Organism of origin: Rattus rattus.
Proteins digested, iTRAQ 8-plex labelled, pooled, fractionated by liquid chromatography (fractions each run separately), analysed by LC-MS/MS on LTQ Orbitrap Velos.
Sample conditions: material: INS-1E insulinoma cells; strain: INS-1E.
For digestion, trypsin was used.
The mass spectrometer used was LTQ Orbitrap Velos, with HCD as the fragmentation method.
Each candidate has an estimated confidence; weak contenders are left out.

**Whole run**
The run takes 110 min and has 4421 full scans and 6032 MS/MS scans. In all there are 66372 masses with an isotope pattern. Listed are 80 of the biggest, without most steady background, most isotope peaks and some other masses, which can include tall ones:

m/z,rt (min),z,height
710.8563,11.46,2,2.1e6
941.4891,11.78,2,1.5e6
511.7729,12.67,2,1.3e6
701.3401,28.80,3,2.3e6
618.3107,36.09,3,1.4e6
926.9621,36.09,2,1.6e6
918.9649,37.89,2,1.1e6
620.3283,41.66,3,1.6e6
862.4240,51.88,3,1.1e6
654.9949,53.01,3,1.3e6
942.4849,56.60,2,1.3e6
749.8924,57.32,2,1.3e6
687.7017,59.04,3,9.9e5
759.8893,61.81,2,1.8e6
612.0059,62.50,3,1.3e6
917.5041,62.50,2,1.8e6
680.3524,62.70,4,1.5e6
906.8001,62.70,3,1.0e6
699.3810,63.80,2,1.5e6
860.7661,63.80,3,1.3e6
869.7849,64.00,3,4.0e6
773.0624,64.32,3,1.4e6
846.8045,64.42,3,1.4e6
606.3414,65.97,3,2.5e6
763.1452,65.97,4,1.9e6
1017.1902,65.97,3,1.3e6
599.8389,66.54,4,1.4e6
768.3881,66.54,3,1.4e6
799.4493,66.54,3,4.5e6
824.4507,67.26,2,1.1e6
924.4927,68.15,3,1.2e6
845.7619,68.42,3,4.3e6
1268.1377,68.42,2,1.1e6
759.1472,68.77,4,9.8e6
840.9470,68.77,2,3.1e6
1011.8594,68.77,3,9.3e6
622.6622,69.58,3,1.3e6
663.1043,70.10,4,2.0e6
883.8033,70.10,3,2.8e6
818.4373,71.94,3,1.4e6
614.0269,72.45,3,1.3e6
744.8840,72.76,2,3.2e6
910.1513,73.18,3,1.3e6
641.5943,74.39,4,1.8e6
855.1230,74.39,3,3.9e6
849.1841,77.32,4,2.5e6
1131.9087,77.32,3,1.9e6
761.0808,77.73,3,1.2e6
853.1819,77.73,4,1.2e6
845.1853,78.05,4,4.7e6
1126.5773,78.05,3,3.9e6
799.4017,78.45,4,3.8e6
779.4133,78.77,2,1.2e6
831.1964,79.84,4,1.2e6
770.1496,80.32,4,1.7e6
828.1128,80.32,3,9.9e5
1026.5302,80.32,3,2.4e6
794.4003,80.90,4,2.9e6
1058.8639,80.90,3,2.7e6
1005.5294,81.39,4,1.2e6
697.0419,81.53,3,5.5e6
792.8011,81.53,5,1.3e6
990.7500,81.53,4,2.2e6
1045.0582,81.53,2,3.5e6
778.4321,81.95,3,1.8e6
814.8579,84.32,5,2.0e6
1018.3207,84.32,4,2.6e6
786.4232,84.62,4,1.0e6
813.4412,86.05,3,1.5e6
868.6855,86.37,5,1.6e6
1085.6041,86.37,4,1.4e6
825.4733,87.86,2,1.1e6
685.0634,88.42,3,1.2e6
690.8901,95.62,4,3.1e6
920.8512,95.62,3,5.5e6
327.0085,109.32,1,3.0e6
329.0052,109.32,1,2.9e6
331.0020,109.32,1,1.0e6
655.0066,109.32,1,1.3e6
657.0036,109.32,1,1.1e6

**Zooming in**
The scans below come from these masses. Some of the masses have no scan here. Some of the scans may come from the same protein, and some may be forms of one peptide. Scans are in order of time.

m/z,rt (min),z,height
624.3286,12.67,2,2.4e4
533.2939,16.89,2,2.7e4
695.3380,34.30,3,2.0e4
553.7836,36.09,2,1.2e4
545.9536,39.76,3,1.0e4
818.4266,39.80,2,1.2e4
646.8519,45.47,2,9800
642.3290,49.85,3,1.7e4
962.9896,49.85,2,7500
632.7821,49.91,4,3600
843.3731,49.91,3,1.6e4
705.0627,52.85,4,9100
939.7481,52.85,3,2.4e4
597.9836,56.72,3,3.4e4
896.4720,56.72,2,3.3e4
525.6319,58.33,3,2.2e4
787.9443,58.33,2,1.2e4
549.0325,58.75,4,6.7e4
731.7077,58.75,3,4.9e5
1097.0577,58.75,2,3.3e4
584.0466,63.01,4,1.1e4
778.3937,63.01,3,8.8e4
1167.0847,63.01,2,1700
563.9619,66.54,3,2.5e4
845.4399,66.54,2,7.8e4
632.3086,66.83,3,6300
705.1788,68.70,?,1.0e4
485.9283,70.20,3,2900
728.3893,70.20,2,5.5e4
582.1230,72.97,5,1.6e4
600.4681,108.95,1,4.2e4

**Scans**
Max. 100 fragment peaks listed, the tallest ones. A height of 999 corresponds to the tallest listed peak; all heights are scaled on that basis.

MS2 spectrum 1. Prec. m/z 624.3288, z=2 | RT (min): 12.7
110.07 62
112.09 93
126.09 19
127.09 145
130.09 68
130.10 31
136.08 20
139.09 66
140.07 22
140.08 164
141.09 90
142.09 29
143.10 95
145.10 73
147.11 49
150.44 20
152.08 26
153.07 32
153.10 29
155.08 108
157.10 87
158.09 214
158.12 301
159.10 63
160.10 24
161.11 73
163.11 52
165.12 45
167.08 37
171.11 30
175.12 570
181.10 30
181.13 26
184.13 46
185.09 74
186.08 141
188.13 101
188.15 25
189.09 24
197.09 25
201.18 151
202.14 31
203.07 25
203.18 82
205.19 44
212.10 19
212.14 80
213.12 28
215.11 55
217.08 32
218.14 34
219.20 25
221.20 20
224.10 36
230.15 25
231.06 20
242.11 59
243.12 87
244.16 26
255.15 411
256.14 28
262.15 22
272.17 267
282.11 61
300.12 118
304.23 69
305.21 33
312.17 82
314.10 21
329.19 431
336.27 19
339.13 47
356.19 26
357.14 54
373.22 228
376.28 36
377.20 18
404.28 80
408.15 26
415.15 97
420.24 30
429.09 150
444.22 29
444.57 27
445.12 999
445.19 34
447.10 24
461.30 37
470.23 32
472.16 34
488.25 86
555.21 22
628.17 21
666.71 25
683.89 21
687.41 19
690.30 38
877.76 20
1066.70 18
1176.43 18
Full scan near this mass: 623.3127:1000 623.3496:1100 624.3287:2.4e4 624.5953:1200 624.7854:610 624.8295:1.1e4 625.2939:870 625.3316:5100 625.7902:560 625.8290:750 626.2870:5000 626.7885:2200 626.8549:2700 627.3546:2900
Top candidate: [iTRAQ8plex]-VGPSDDTPR (0.99)
Marked peaks: 175.12 is y1, 272.17 is y2, 373.22 is y3, 488.25 is y4, 690.30 is y6, 404.28 is b1, 461.30 is b2, 158.09 is y1-NH3, 255.15 is y2-NH3, 356.19 is y3-NH3, 470.23 is y4-H2O, 376.28 is a1, 224.10 is internal-GPS-H2O, 242.11 is internal-GPS, 282.11 is internal-PSD-H2O, 300.12 is internal-PSD, 357.14 is internal-GPSD, 415.15 is internal-PSDD, 112.09 is Imm-R-NH3

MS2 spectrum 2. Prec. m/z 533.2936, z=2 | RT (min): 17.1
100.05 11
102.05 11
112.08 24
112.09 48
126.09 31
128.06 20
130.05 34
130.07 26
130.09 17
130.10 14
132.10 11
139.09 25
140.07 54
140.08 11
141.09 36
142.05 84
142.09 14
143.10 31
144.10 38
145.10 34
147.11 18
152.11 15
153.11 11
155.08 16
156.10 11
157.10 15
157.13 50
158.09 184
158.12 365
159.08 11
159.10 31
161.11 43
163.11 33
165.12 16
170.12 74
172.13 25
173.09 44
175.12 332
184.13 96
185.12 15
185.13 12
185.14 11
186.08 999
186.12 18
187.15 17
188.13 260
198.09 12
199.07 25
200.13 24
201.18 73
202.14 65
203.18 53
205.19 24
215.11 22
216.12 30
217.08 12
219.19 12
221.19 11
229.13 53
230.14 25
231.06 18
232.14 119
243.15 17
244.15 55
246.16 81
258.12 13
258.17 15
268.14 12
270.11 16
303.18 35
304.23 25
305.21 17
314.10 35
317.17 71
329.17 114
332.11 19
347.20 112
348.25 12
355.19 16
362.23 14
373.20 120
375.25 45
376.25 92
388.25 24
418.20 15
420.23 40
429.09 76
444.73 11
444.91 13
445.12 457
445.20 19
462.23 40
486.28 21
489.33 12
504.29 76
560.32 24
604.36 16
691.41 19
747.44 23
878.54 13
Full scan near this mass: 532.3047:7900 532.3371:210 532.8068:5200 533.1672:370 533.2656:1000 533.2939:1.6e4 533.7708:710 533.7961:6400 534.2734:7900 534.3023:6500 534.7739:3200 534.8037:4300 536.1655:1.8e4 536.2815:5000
Top candidate: no confident match

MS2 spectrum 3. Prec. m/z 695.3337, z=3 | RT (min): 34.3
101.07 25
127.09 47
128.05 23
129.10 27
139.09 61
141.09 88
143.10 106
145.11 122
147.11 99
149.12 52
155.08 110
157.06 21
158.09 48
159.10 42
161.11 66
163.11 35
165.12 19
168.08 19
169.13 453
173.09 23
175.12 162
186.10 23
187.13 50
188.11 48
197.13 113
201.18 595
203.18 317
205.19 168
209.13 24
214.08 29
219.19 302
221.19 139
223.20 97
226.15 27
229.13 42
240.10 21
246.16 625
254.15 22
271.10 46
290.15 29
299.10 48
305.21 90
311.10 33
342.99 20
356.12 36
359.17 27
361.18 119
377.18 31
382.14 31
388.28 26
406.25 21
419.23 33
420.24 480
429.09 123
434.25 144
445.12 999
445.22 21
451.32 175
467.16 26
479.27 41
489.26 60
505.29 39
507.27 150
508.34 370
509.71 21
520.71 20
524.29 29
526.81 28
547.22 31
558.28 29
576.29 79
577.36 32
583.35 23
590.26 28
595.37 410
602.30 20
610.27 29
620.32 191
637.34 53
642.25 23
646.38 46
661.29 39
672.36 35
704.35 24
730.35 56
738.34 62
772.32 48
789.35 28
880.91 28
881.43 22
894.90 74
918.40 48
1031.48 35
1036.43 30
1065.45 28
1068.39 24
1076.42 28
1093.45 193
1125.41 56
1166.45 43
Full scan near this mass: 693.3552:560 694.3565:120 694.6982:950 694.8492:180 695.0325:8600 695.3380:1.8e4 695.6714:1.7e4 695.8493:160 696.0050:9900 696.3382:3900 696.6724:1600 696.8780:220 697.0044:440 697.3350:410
Top candidate: no confident match

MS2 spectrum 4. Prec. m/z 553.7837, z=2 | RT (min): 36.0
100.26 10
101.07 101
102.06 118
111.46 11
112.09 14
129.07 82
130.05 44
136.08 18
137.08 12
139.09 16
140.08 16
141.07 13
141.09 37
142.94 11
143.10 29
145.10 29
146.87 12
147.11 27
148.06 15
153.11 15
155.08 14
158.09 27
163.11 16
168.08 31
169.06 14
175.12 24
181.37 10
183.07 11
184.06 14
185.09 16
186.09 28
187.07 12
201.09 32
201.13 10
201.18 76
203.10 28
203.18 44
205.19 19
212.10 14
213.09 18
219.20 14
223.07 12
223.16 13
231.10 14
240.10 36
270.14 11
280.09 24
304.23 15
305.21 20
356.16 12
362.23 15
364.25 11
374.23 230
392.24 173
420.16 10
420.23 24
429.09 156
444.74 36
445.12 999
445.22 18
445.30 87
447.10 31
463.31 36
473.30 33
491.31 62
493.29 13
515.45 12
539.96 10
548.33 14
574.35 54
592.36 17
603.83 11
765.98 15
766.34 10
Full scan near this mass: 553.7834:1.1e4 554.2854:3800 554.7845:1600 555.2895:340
Top candidate: unassigned

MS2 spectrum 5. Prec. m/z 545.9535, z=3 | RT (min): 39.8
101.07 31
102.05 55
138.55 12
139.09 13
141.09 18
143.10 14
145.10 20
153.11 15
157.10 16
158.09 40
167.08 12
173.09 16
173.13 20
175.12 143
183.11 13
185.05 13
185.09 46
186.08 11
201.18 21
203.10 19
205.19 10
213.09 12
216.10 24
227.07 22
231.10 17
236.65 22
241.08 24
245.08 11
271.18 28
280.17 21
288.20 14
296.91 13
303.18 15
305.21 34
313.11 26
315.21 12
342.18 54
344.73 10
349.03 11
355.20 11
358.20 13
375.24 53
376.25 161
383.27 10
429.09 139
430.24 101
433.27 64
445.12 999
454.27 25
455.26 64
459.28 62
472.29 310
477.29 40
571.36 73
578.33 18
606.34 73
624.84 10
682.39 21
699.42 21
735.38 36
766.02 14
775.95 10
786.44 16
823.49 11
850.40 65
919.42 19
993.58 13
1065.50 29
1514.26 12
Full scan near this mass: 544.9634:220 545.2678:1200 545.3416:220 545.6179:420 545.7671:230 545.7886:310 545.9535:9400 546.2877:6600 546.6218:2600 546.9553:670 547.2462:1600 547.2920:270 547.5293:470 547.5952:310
Top candidate: [iTRAQ8plex]-ATEEDSQVPSIR (0.99)
Marked peaks: 175.12 is y1, 288.20 is y2, 375.24 is y3, 472.29 is y4, 236.65 is y4++, 571.36 is y5, 699.42 is y6, 786.44 is y7, 376.25 is b1, 477.29 is b2, 606.34 is b3, 735.38 is b4, 850.40 is b5, 1065.50 is b7, 158.09 is y1-NH3, 271.18 is y2-NH3, 358.20 is y3-NH3, 454.27 is y4-H2O, 455.26 is y4-NH3, 682.39 is y6-NH3, 459.28 is b2-H2O, 919.42 is b6-H2O, 101.07 is Imm-Q, 102.05 is Imm-E, 305.21 is tag ion

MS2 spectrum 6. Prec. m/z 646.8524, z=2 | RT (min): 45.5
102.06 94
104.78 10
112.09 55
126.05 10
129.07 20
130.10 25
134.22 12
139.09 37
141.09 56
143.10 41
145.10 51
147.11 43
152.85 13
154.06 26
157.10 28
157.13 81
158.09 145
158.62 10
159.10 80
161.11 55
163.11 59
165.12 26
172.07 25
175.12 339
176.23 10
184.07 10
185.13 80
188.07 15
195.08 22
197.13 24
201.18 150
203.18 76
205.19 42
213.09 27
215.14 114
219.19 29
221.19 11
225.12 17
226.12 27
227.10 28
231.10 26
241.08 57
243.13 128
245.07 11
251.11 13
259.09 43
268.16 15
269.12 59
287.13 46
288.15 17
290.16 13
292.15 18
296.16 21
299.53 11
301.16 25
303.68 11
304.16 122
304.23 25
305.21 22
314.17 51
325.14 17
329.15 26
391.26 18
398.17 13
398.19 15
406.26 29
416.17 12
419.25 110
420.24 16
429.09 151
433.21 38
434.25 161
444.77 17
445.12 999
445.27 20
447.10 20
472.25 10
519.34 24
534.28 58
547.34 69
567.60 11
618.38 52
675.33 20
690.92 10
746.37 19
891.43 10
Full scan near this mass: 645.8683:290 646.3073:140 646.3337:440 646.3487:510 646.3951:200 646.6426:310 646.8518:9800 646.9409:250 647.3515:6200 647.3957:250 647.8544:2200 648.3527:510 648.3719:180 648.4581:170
Top candidate: [iTRAQ8plex]-ELALEEER (0.99)
Marked peaks: 175.12 is y1, 304.16 is y2, 433.21 is y3, 675.33 is y5, 746.37 is y6, 434.25 is b1, 547.34 is b2, 618.38 is b3, 158.09 is y1-NH3, 287.13 is y2-NH3, 416.17 is y3-NH3, 406.26 is a1, 519.34 is a2, 296.16 is internal-ALE-H2O, 314.17 is internal-ALE, 102.06 is Imm-E, 112.09 is Imm-R-NH3, 305.21 is tag ion

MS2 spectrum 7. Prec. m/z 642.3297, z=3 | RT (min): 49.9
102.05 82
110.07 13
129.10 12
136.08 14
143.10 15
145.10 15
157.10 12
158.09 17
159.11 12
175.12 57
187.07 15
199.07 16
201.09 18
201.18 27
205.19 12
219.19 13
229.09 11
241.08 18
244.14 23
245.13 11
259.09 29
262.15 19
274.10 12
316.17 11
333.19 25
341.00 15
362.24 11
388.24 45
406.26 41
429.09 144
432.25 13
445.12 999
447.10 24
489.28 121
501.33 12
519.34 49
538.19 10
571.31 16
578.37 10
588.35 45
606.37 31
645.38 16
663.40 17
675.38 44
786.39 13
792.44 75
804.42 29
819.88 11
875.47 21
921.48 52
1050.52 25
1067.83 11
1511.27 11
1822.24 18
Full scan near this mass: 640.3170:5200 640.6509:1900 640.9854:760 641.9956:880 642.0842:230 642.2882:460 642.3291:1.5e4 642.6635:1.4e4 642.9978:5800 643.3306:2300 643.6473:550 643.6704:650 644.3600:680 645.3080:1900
Top candidate: [iTRAQ8plex]-TLSGEEEAESVGVASR (0.99)
Marked peaks: 175.12 is y1, 262.15 is y2, 333.19 is y3, 432.25 is y4, 489.28 is y5, 588.35 is y6, 675.38 is y7, 804.42 is y8, 875.47 is y9, 406.26 is b1, 519.34 is b2, 606.37 is b3, 663.40 is b4, 792.44 is b5, 921.48 is b6, 1050.52 is b7, 158.09 is y1-NH3, 244.14 is y2-H2O, 245.13 is y2-NH3, 316.17 is y3-NH3, 571.31 is y6-NH3, 501.33 is b2-H2O, 645.38 is b4-H2O, 578.37 is a3, 274.10 is internal-SGE, 102.05 is Imm-E

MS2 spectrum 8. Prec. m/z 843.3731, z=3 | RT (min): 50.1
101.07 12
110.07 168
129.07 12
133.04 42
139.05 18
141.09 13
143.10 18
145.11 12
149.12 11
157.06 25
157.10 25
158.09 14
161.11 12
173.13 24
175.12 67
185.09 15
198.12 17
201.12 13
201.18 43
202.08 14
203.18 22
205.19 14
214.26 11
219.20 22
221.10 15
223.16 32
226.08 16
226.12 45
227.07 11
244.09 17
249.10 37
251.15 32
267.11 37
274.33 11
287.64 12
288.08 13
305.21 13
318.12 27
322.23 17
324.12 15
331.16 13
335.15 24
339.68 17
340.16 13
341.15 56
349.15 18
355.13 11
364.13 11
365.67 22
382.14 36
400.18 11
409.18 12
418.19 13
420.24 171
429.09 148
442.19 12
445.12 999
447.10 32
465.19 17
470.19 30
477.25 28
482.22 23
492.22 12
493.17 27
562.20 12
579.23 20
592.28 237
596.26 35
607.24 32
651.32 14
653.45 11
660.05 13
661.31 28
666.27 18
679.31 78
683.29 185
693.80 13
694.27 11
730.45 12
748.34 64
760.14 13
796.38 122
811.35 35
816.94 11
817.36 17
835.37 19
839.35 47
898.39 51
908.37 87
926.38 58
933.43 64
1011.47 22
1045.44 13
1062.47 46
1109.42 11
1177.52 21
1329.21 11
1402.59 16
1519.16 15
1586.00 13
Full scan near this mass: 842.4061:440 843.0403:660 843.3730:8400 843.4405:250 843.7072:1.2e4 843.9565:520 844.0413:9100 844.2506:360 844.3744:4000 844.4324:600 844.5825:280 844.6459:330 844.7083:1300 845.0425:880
Top candidate: [iTRAQ8plex]-DGDSC[Carbamidomethyl]SISPQDEHLSNFC[Carbamidomethyl]R (0.99)
Marked peaks: 175.12 is y1, 335.15 is y2, 482.22 is y3, 596.26 is y4, 683.29 is y5, 796.38 is y6, 933.43 is y7, 1062.47 is y8, 1177.52 is y9, 1402.59 is y11, 420.24 is b1, 477.25 is b2, 592.28 is b3, 679.31 is b4, 839.35 is b5, 926.38 is b6, 158.09 is y1-NH3, 318.12 is y2-NH3, 465.19 is y3-NH3, 579.23 is y4-NH3, 666.27 is y5-NH3, 1045.44 is y8-NH3, 661.31 is b4-H2O, 908.37 is b6-H2O, 651.32 is a4, 811.35 is a5, 898.39 is a6, 341.15 is internal-PQD, 349.15 is internal-SNF, 364.13 is internal-DEH-H2O, 382.14 is internal-DEH, 470.19 is internal-PQDE, 607.24 is internal-PQDEH, 101.07 is Imm-Q, 110.07 is Imm-H, 133.04 is Imm-C(cam), 305.21 is tag ion

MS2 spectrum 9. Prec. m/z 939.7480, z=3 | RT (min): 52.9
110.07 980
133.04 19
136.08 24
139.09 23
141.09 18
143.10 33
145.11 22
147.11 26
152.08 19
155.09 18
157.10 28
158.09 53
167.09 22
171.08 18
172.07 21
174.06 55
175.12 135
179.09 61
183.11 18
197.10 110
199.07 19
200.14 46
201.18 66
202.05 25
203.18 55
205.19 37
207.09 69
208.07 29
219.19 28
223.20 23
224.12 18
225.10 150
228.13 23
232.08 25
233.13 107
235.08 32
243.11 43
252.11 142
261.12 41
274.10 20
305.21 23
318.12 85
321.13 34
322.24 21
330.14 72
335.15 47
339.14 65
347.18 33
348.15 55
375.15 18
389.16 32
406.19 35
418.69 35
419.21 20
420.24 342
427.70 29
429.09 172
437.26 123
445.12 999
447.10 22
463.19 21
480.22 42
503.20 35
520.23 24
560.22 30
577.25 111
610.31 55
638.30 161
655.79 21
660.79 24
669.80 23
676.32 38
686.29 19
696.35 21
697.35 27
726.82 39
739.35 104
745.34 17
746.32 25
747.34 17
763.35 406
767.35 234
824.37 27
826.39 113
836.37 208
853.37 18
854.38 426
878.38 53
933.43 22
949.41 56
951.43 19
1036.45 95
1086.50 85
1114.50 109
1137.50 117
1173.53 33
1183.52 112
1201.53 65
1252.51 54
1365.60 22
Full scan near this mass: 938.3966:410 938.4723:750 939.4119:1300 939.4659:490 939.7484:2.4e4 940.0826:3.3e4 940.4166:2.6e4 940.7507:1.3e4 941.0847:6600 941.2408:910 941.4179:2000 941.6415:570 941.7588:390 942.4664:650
Top candidate: [iTRAQ8plex]-DW[Dioxidation]ESPYSHNLDTSADSVGNAC[Carbamidomethyl]R (0.90)
Marked peaks: 175.12 is y1, 335.15 is y2, 406.19 is y3, 520.23 is y4, 577.25 is y5, 676.32 is y6, 763.35 is y7, 878.38 is y8, 949.41 is y9, 1036.45 is y10, 1137.50 is y11, 1252.51 is y12, 1365.60 is y13, 420.24 is b1, 638.30 is b2, 767.35 is b3, 854.38 is b4, 951.43 is b5, 1114.50 is b6, 1201.53 is b7, 669.80 is b8++, 726.82 is b9++, 158.09 is y1-NH3, 318.12 is y2-NH3, 389.16 is y3-NH3, 503.20 is y4-NH3, 252.11 is y4-NH3++, 560.22 is y5-NH3, 330.14 is y6-NH3++, 745.34 is y7-H2O, 746.32 is y7-NH3, 836.37 is b4-H2O, 933.43 is b5-H2O, 1183.52 is b7-H2O, 660.79 is b8-H2O++, 610.31 is a2, 739.35 is a3, 826.39 is a4, 1086.50 is a6, 1173.53 is a7, 157.10 is internal-VG, 172.07 is internal-GN, 197.10 is internal-SH-CO, 200.14 is internal-NL-CO, 207.09 is internal-SH-H2O, 225.10 is internal-SH, 228.13 is internal-NL, 232.08 is internal-AC[Carbamidomethyl], 233.13 is internal-PY-CO, 243.11 is internal-GNA, 261.12 is internal-PY, 274.10 is internal-SAD, 321.13 is internal-SHN-H2O, 339.14 is internal-SHN, 348.15 is internal-SPY, 375.15 is internal-DTSA, 480.22 is internal-HNLD, 110.07 is Imm-H, 133.04 is Imm-C(cam), 136.08 is Imm-Y, 305.21 is tag ion

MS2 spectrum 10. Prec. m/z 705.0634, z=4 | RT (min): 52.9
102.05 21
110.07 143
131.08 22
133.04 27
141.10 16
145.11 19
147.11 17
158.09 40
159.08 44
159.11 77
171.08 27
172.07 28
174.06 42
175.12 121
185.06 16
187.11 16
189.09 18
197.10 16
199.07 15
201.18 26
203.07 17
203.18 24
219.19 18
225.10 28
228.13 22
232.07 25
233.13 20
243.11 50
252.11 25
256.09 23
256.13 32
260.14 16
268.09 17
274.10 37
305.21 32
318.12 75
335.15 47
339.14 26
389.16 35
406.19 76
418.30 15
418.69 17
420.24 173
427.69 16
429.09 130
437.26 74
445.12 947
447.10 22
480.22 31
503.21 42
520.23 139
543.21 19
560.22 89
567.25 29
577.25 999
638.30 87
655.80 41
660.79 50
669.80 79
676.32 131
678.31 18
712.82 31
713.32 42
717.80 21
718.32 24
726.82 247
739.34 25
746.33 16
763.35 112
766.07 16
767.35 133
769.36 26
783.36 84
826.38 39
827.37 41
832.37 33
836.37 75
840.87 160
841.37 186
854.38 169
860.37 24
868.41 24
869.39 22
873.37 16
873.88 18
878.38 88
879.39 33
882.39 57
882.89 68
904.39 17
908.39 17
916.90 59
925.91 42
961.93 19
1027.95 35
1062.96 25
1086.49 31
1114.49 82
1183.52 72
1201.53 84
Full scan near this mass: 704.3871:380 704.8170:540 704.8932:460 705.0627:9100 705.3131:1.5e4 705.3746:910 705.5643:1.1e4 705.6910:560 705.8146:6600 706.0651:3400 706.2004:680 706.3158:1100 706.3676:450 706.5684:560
The same neutral mass as scan 9, at another charge and at about the same time. Recurring here: that scan's y1, y2, y3, y4, y5, y6, y7 and y8.
Top candidate: [iTRAQ8plex]-DW[Dioxidation]ESPYSHNLDTSADSVGNAC[Carbamidomethyl]R (0.90)
Marked peaks: 175.12 is y1, 335.15 is y2, 406.19 is y3, 520.23 is y4, 577.25 is y5, 676.32 is y6, 763.35 is y7, 878.38 is y8, 420.24 is b1, 638.30 is b2, 767.35 is b3, 854.38 is b4, 1114.49 is b6, 1201.53 is b7, 669.80 is b8++, 726.82 is b9++, 783.36 is b10++, 840.87 is b11++, 1027.95 is b15++, 158.09 is y1-NH3, 318.12 is y2-NH3, 389.16 is y3-NH3, 503.21 is y4-NH3, 252.11 is y4-NH3++, 560.22 is y5-NH3, 860.37 is y8-H2O, 836.37 is b4-H2O, 1183.52 is b7-H2O, 660.79 is b8-H2O++, 882.39 is b12-H2O++, 882.89 is b12-NH3++, 925.91 is b13-H2O++, 1062.96 is b16-NH3++, 826.38 is a4, 1086.49 is a6, 131.08 is internal-SA-CO, 159.08 is internal-SA, 159.11 is internal-SV-CO, 171.08 is internal-TS-H2O, 172.07 is internal-GN, 185.06 is internal-DS-H2O, 187.11 is internal-SV, 189.09 is internal-TS, 197.10 is internal-SH-CO, 203.07 is internal-DS, 225.10 is internal-SH, 228.13 is internal-NL, 232.07 is internal-AC[Carbamidomethyl], 243.11 is internal-GNA, 256.09 is internal-SAD-H2O, 274.10 is internal-SAD, 339.14 is internal-SHN, 480.22 is internal-HNLD, 102.05 is Imm-E, 110.07 is Imm-H, 133.04 is Imm-C(cam), 305.21 is tag ion, 841.37 is b11++ isotope, 879.39 is y8 isotope

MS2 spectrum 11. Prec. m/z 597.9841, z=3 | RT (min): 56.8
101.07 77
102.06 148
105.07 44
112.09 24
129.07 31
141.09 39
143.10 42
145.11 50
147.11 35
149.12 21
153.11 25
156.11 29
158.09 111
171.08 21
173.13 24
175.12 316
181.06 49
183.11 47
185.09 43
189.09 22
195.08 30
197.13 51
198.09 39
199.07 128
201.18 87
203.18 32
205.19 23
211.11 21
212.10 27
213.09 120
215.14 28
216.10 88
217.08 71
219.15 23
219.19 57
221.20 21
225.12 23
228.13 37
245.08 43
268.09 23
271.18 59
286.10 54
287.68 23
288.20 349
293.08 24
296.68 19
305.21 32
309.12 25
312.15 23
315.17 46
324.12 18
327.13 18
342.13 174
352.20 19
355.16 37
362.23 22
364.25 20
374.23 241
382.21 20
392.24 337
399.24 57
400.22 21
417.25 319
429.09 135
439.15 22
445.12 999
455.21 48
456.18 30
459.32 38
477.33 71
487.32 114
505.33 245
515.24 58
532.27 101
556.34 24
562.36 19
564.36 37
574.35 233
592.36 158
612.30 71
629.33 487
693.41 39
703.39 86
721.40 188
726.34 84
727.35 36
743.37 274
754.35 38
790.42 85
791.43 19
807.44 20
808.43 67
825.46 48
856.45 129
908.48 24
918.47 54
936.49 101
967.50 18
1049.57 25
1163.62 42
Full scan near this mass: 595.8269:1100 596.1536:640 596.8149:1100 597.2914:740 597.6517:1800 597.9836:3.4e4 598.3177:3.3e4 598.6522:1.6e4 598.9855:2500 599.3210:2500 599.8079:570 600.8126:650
Top candidate: [iTRAQ8plex]-SLSESQLNPDELR (0.99)
Marked peaks: 175.12 is y1, 288.20 is y2, 417.25 is y3, 532.27 is y4, 629.33 is y5, 315.17 is y5++, 743.37 is y6, 856.45 is y7, 392.24 is b1, 505.33 is b2, 592.36 is b3, 721.40 is b4, 808.43 is b5, 936.49 is b6, 1049.57 is b7, 1163.62 is b8, 158.09 is y1-NH3, 271.18 is y2-NH3, 399.24 is y3-H2O, 400.22 is y3-NH3, 515.24 is y4-NH3, 612.30 is y5-NH3, 726.34 is y6-NH3, 487.32 is b2-H2O, 574.35 is b3-H2O, 703.39 is b4-H2O, 790.42 is b5-H2O, 364.25 is a1, 477.33 is a2, 564.36 is a3, 693.41 is a4, 185.09 is internal-PD-CO, 189.09 is internal-SE-CO, 198.09 is internal-SQ-H2O, 199.07 is internal-SE-H2O, 212.10 is internal-NP, 213.09 is internal-PD, 216.10 is internal-SQ, 217.08 is internal-SE, 228.13 is internal-LN, 245.08 is internal-DE, 324.12 is internal-PDE-H2O, 327.13 is internal-NPD, 342.13 is internal-PDE, 455.21 is internal-PDEL, 456.18 is internal-NPDE, 101.07 is Imm-Q, 102.06 is Imm-E, 112.09 is Imm-R-NH3, 305.21 is tag ion, 727.35 is y6-NH3 isotope, 791.43 is b5-H2O isotope

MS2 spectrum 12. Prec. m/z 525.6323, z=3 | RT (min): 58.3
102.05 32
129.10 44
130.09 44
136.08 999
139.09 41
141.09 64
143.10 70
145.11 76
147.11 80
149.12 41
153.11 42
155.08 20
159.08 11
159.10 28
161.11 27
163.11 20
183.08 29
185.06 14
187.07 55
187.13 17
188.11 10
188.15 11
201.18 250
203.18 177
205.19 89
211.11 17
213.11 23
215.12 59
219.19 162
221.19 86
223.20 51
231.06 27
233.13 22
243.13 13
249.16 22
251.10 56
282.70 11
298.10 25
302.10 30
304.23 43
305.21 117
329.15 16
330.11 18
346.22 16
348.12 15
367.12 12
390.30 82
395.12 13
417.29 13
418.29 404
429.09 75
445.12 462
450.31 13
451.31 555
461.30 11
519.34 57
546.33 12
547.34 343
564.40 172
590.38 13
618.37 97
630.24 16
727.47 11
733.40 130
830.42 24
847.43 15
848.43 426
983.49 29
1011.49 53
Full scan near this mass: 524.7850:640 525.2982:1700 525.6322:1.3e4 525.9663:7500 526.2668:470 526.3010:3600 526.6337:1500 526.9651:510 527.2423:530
Top candidate: [iTRAQ8plex]-LEADDYLK[iTRAQ8plex] (0.99)
Marked peaks: 451.31 is y1, 564.40 is y2, 282.70 is y2++, 727.47 is y3, 418.29 is b1, 547.34 is b2, 618.37 is b3, 733.40 is b4, 848.43 is b5, 1011.49 is b6, 830.42 is b5-H2O, 390.30 is a1, 519.34 is a2, 983.49 is a6, 159.08 is internal-AD-CO, 187.07 is internal-AD, 231.06 is internal-DD, 302.10 is internal-ADD, 102.05 is Imm-E, 136.08 is Imm-Y, 305.21 is tag ion

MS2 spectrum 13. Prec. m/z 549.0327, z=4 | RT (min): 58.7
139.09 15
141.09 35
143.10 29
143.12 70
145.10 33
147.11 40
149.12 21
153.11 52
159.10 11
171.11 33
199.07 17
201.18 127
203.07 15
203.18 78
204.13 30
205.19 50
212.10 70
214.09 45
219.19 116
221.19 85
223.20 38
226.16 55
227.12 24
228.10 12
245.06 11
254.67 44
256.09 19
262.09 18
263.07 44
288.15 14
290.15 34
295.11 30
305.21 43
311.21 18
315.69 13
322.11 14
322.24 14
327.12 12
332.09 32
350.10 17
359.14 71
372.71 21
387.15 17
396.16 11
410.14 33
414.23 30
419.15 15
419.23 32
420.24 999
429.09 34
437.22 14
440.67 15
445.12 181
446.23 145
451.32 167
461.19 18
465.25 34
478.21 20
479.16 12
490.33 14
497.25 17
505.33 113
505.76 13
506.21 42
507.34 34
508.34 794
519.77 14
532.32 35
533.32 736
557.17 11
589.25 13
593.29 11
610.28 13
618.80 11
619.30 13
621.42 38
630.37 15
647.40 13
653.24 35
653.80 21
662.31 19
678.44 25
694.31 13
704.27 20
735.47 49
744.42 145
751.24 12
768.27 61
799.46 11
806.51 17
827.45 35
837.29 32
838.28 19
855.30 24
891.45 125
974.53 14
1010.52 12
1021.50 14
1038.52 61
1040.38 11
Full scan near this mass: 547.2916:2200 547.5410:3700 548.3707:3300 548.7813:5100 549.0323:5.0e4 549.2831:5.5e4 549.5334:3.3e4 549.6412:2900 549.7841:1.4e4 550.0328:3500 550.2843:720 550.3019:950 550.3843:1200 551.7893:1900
Top candidate: [iTRAQ8plex]-DIPNM[Oxidation]FM[Oxidation]DSAGGLGK[iTRAQ8plex] (0.99)
Marked peaks: 451.32 is y1, 226.16 is y1++, 508.34 is y2, 254.67 is y2++, 621.42 is y3, 311.21 is y3++, 678.44 is y4, 735.47 is y5, 806.51 is y6, 420.24 is b1, 533.32 is b2, 630.37 is b3, 744.42 is b4, 891.45 is b5, 1038.52 is b6, 490.33 is y2-H2O, 827.45 is b5-CH4SO, 974.53 is b6-CH4SO, 1021.50 is b6-NH3, 505.33 is a2, 1010.52 is a6, 143.12 is internal-GL-CO, 171.11 is internal-GL, 203.07 is internal-DS, 212.10 is internal-PN, 262.09 is internal-NM[Oxidation], 263.07 is internal-M[Oxidation]D, 295.11 is internal-M[Oxidation]F, 332.09 is internal-M[Oxidation]DS-H2O, 350.10 is internal-M[Oxidation]DS, 359.14 is internal-PNM[Oxidation], 410.14 is internal-FM[Oxidation]D, 506.21 is internal-PNM[Oxidation]F, 557.17 is internal-M[Oxidation]FM[Oxidation]D, 653.24 is internal-PNM[Oxidation]FM[Oxidation], 768.27 is internal-PNM[Oxidation]FM[Oxidation]D, 305.21 is tag ion

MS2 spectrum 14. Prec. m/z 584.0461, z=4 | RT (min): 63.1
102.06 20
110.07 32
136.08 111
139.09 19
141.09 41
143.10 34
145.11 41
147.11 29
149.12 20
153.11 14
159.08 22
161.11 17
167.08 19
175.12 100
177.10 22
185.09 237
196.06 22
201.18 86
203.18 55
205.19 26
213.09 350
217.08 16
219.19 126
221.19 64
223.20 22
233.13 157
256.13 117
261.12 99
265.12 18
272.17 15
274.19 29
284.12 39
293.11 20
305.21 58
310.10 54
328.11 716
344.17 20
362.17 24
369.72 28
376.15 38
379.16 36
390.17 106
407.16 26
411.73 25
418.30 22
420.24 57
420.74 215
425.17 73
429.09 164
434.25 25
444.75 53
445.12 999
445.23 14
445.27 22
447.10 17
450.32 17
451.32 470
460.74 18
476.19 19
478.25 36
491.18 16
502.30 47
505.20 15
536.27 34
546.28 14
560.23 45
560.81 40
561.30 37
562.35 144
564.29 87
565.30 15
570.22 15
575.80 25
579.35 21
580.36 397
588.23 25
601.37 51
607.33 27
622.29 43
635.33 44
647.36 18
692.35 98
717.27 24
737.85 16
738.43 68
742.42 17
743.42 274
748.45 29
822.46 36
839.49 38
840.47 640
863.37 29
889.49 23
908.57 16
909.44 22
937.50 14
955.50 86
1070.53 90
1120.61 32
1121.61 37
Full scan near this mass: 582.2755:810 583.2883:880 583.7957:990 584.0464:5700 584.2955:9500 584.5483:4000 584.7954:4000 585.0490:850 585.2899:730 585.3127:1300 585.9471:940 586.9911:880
Top candidate: [iTRAQ8plex]-DSGAGFSASEPDAVHVVLDR (0.90)
Marked peaks: 175.12 is y1, 502.30 is y4, 601.37 is y5, 738.43 is y6, 369.72 is y6++, 1120.61 is y10, 560.81 is y10++, 420.24 is b1, 564.29 is b3, 635.33 is b4, 692.35 is b5, 546.28 is b3-H2O, 607.33 is a4, 102.06 is Imm-E, 110.07 is Imm-H, 305.21 is tag ion, 565.30 is b3 isotope, 1121.61 is y10 isotope

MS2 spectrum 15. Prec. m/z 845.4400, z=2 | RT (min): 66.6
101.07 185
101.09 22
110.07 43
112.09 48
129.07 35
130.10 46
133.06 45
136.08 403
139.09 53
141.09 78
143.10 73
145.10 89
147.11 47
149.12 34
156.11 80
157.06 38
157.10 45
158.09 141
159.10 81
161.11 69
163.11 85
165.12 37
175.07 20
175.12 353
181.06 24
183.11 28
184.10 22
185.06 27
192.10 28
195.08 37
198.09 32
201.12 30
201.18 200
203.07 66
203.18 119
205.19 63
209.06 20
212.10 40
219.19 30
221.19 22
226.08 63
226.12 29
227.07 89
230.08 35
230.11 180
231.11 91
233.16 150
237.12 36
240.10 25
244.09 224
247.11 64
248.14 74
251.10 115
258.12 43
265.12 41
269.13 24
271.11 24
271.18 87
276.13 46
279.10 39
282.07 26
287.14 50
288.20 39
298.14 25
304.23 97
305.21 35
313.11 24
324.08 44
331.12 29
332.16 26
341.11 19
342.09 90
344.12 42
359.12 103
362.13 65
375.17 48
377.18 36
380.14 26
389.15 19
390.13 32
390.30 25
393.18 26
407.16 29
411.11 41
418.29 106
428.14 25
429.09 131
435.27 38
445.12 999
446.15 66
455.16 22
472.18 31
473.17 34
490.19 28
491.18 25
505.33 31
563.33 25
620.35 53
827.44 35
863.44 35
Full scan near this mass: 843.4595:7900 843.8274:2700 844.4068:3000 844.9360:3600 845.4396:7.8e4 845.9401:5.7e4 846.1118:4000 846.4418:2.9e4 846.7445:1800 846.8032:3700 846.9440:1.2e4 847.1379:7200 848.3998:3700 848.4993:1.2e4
Top candidate: [iTRAQ8plex]-LSDQDYTQFIR (0.99)
Marked peaks: 175.12 is y1, 288.20 is y2, 435.27 is y3, 563.33 is y4, 827.44 is y6, 418.29 is b1, 505.33 is b2, 620.35 is b3, 863.44 is b5, 158.09 is y1-NH3, 271.18 is y2-NH3, 390.30 is a1, 101.07 is Imm-Q, 112.09 is Imm-R-NH3, 136.08 is Imm-Y, 305.21 is tag ion

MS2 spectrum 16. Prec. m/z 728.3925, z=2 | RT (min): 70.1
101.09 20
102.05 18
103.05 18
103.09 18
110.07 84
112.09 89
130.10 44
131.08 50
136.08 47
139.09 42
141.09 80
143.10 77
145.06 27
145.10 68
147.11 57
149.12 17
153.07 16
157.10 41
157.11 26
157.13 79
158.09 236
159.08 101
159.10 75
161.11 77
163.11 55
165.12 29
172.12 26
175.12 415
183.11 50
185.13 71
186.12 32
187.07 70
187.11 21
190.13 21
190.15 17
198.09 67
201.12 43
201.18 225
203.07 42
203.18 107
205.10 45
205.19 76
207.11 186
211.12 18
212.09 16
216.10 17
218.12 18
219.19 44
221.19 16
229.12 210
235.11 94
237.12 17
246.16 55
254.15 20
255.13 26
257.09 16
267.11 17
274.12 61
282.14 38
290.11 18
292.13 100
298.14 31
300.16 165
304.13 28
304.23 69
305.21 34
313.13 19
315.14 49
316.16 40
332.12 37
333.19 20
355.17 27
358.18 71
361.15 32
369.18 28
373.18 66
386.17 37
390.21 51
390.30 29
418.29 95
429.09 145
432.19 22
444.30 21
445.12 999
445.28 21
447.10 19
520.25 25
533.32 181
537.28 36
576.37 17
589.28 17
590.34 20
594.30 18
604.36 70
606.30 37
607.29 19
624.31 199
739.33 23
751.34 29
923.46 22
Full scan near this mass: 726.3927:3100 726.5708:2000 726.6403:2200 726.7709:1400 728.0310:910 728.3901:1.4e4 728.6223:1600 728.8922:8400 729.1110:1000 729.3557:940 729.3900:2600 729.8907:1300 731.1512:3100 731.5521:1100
Top candidate: [iTRAQ8plex]-LDALDSFGSAR (0.99)
Marked peaks: 175.12 is y1, 246.16 is y2, 333.19 is y3, 390.21 is y4, 537.28 is y5, 624.31 is y6, 739.33 is y7, 923.46 is y9, 418.29 is b1, 533.32 is b2, 604.36 is b3, 157.11 is y1-H2O, 158.09 is y1-NH3, 316.16 is y3-NH3, 373.18 is y4-NH3, 520.25 is y5-NH3, 606.30 is y6-H2O, 607.29 is y6-NH3, 390.30 is a1, 198.09 is internal-GSA-H2O, 216.10 is internal-GSA, 274.12 is internal-SFG-H2O, 292.13 is internal-SFG, 300.16 is internal-DAL, 112.09 is Imm-R-NH3, 305.21 is tag ion

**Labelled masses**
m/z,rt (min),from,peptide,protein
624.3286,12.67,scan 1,[iTRAQ8plex]-VGPSDDTPR,Pik3r4
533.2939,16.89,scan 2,no label,-
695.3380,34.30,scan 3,no label,-
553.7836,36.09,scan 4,no label,-
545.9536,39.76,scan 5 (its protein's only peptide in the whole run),[iTRAQ8plex]-ATEEDSQVPSIR,Galnt1 (rests on one peptide)
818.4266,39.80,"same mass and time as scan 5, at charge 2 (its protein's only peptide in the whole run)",[iTRAQ8plex]-ATEEDSQVPSIR,Galnt1 (rests on one peptide)
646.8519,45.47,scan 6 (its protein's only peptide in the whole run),[iTRAQ8plex]-ELALEEER,Becn1 (rests on one peptide)
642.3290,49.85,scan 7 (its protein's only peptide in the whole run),[iTRAQ8plex]-TLSGEEEAESVGVASR,Borcs6 (rests on one peptide)
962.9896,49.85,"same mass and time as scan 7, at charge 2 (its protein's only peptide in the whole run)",[iTRAQ8plex]-TLSGEEEAESVGVASR,Borcs6 (rests on one peptide)
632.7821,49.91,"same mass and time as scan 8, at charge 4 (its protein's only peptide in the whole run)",[iTRAQ8plex]-DGDSC[Carbamidomethyl]SISPQDEHLSNFC[Carbamidomethyl]R,Myo5b (rests on one peptide)
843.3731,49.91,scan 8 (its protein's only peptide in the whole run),[iTRAQ8plex]-DGDSC[Carbamidomethyl]SISPQDEHLSNFC[Carbamidomethyl]R,Myo5b (rests on one peptide)
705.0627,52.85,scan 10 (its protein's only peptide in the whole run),[iTRAQ8plex]-DW[Dioxidation]ESPYSHNLDTSADSVGNAC[Carbamidomethyl]R,Pld3 (rests on one peptide)
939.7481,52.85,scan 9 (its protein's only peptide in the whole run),[iTRAQ8plex]-DW[Dioxidation]ESPYSHNLDTSADSVGNAC[Carbamidomethyl]R,Pld3 (rests on one peptide)
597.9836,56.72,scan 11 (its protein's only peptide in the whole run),[iTRAQ8plex]-SLSESQLNPDELR,Gdf15 (rests on one peptide)
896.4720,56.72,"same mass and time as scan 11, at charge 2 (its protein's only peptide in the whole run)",[iTRAQ8plex]-SLSESQLNPDELR,Gdf15 (rests on one peptide)
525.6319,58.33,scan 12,[iTRAQ8plex]-LEADDYLK[iTRAQ8plex],Pik3r4
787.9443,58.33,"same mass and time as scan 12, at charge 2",[iTRAQ8plex]-LEADDYLK[iTRAQ8plex],Pik3r4
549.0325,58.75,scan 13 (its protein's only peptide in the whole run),[iTRAQ8plex]-DIPNM[Oxidation]FM[Oxidation]DSAGGLGK[iTRAQ8plex],Erlin2 (rests on one peptide)
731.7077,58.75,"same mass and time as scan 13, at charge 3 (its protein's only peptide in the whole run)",[iTRAQ8plex]-DIPNM[Oxidation]FM[Oxidation]DSAGGLGK[iTRAQ8plex],Erlin2 (rests on one peptide)
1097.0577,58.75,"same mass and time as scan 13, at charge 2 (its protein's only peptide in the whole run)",[iTRAQ8plex]-DIPNM[Oxidation]FM[Oxidation]DSAGGLGK[iTRAQ8plex],Erlin2 (rests on one peptide)
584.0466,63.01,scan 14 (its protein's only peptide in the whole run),[iTRAQ8plex]-DSGAGFSASEPDAVHVVLDR,Gatd1 (rests on one peptide)
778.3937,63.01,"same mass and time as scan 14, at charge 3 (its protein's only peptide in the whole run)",[iTRAQ8plex]-DSGAGFSASEPDAVHVVLDR,Gatd1 (rests on one peptide)
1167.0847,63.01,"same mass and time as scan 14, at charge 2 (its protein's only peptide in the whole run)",[iTRAQ8plex]-DSGAGFSASEPDAVHVVLDR,Gatd1 (rests on one peptide)
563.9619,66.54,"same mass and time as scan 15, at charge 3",[iTRAQ8plex]-LSDQDYTQFIR,Mrps9
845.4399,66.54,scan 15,[iTRAQ8plex]-LSDQDYTQFIR,Mrps9
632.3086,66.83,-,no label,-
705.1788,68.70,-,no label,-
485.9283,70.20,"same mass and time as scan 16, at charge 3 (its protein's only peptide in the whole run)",[iTRAQ8plex]-LDALDSFGSAR,Zc3h7b (rests on one peptide)
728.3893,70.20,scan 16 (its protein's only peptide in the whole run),[iTRAQ8plex]-LDALDSFGSAR,Zc3h7b (rests on one peptide)
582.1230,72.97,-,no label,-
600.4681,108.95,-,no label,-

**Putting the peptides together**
- Scans 1 and 12: 2 peptides of Phosphoinositide 3-kinase regulatory subunit 4 (Pik3r4, P0C0R5, Rattus norvegicus). These scans cover residues 302-309 and 1310-1318 of its 1358 residues.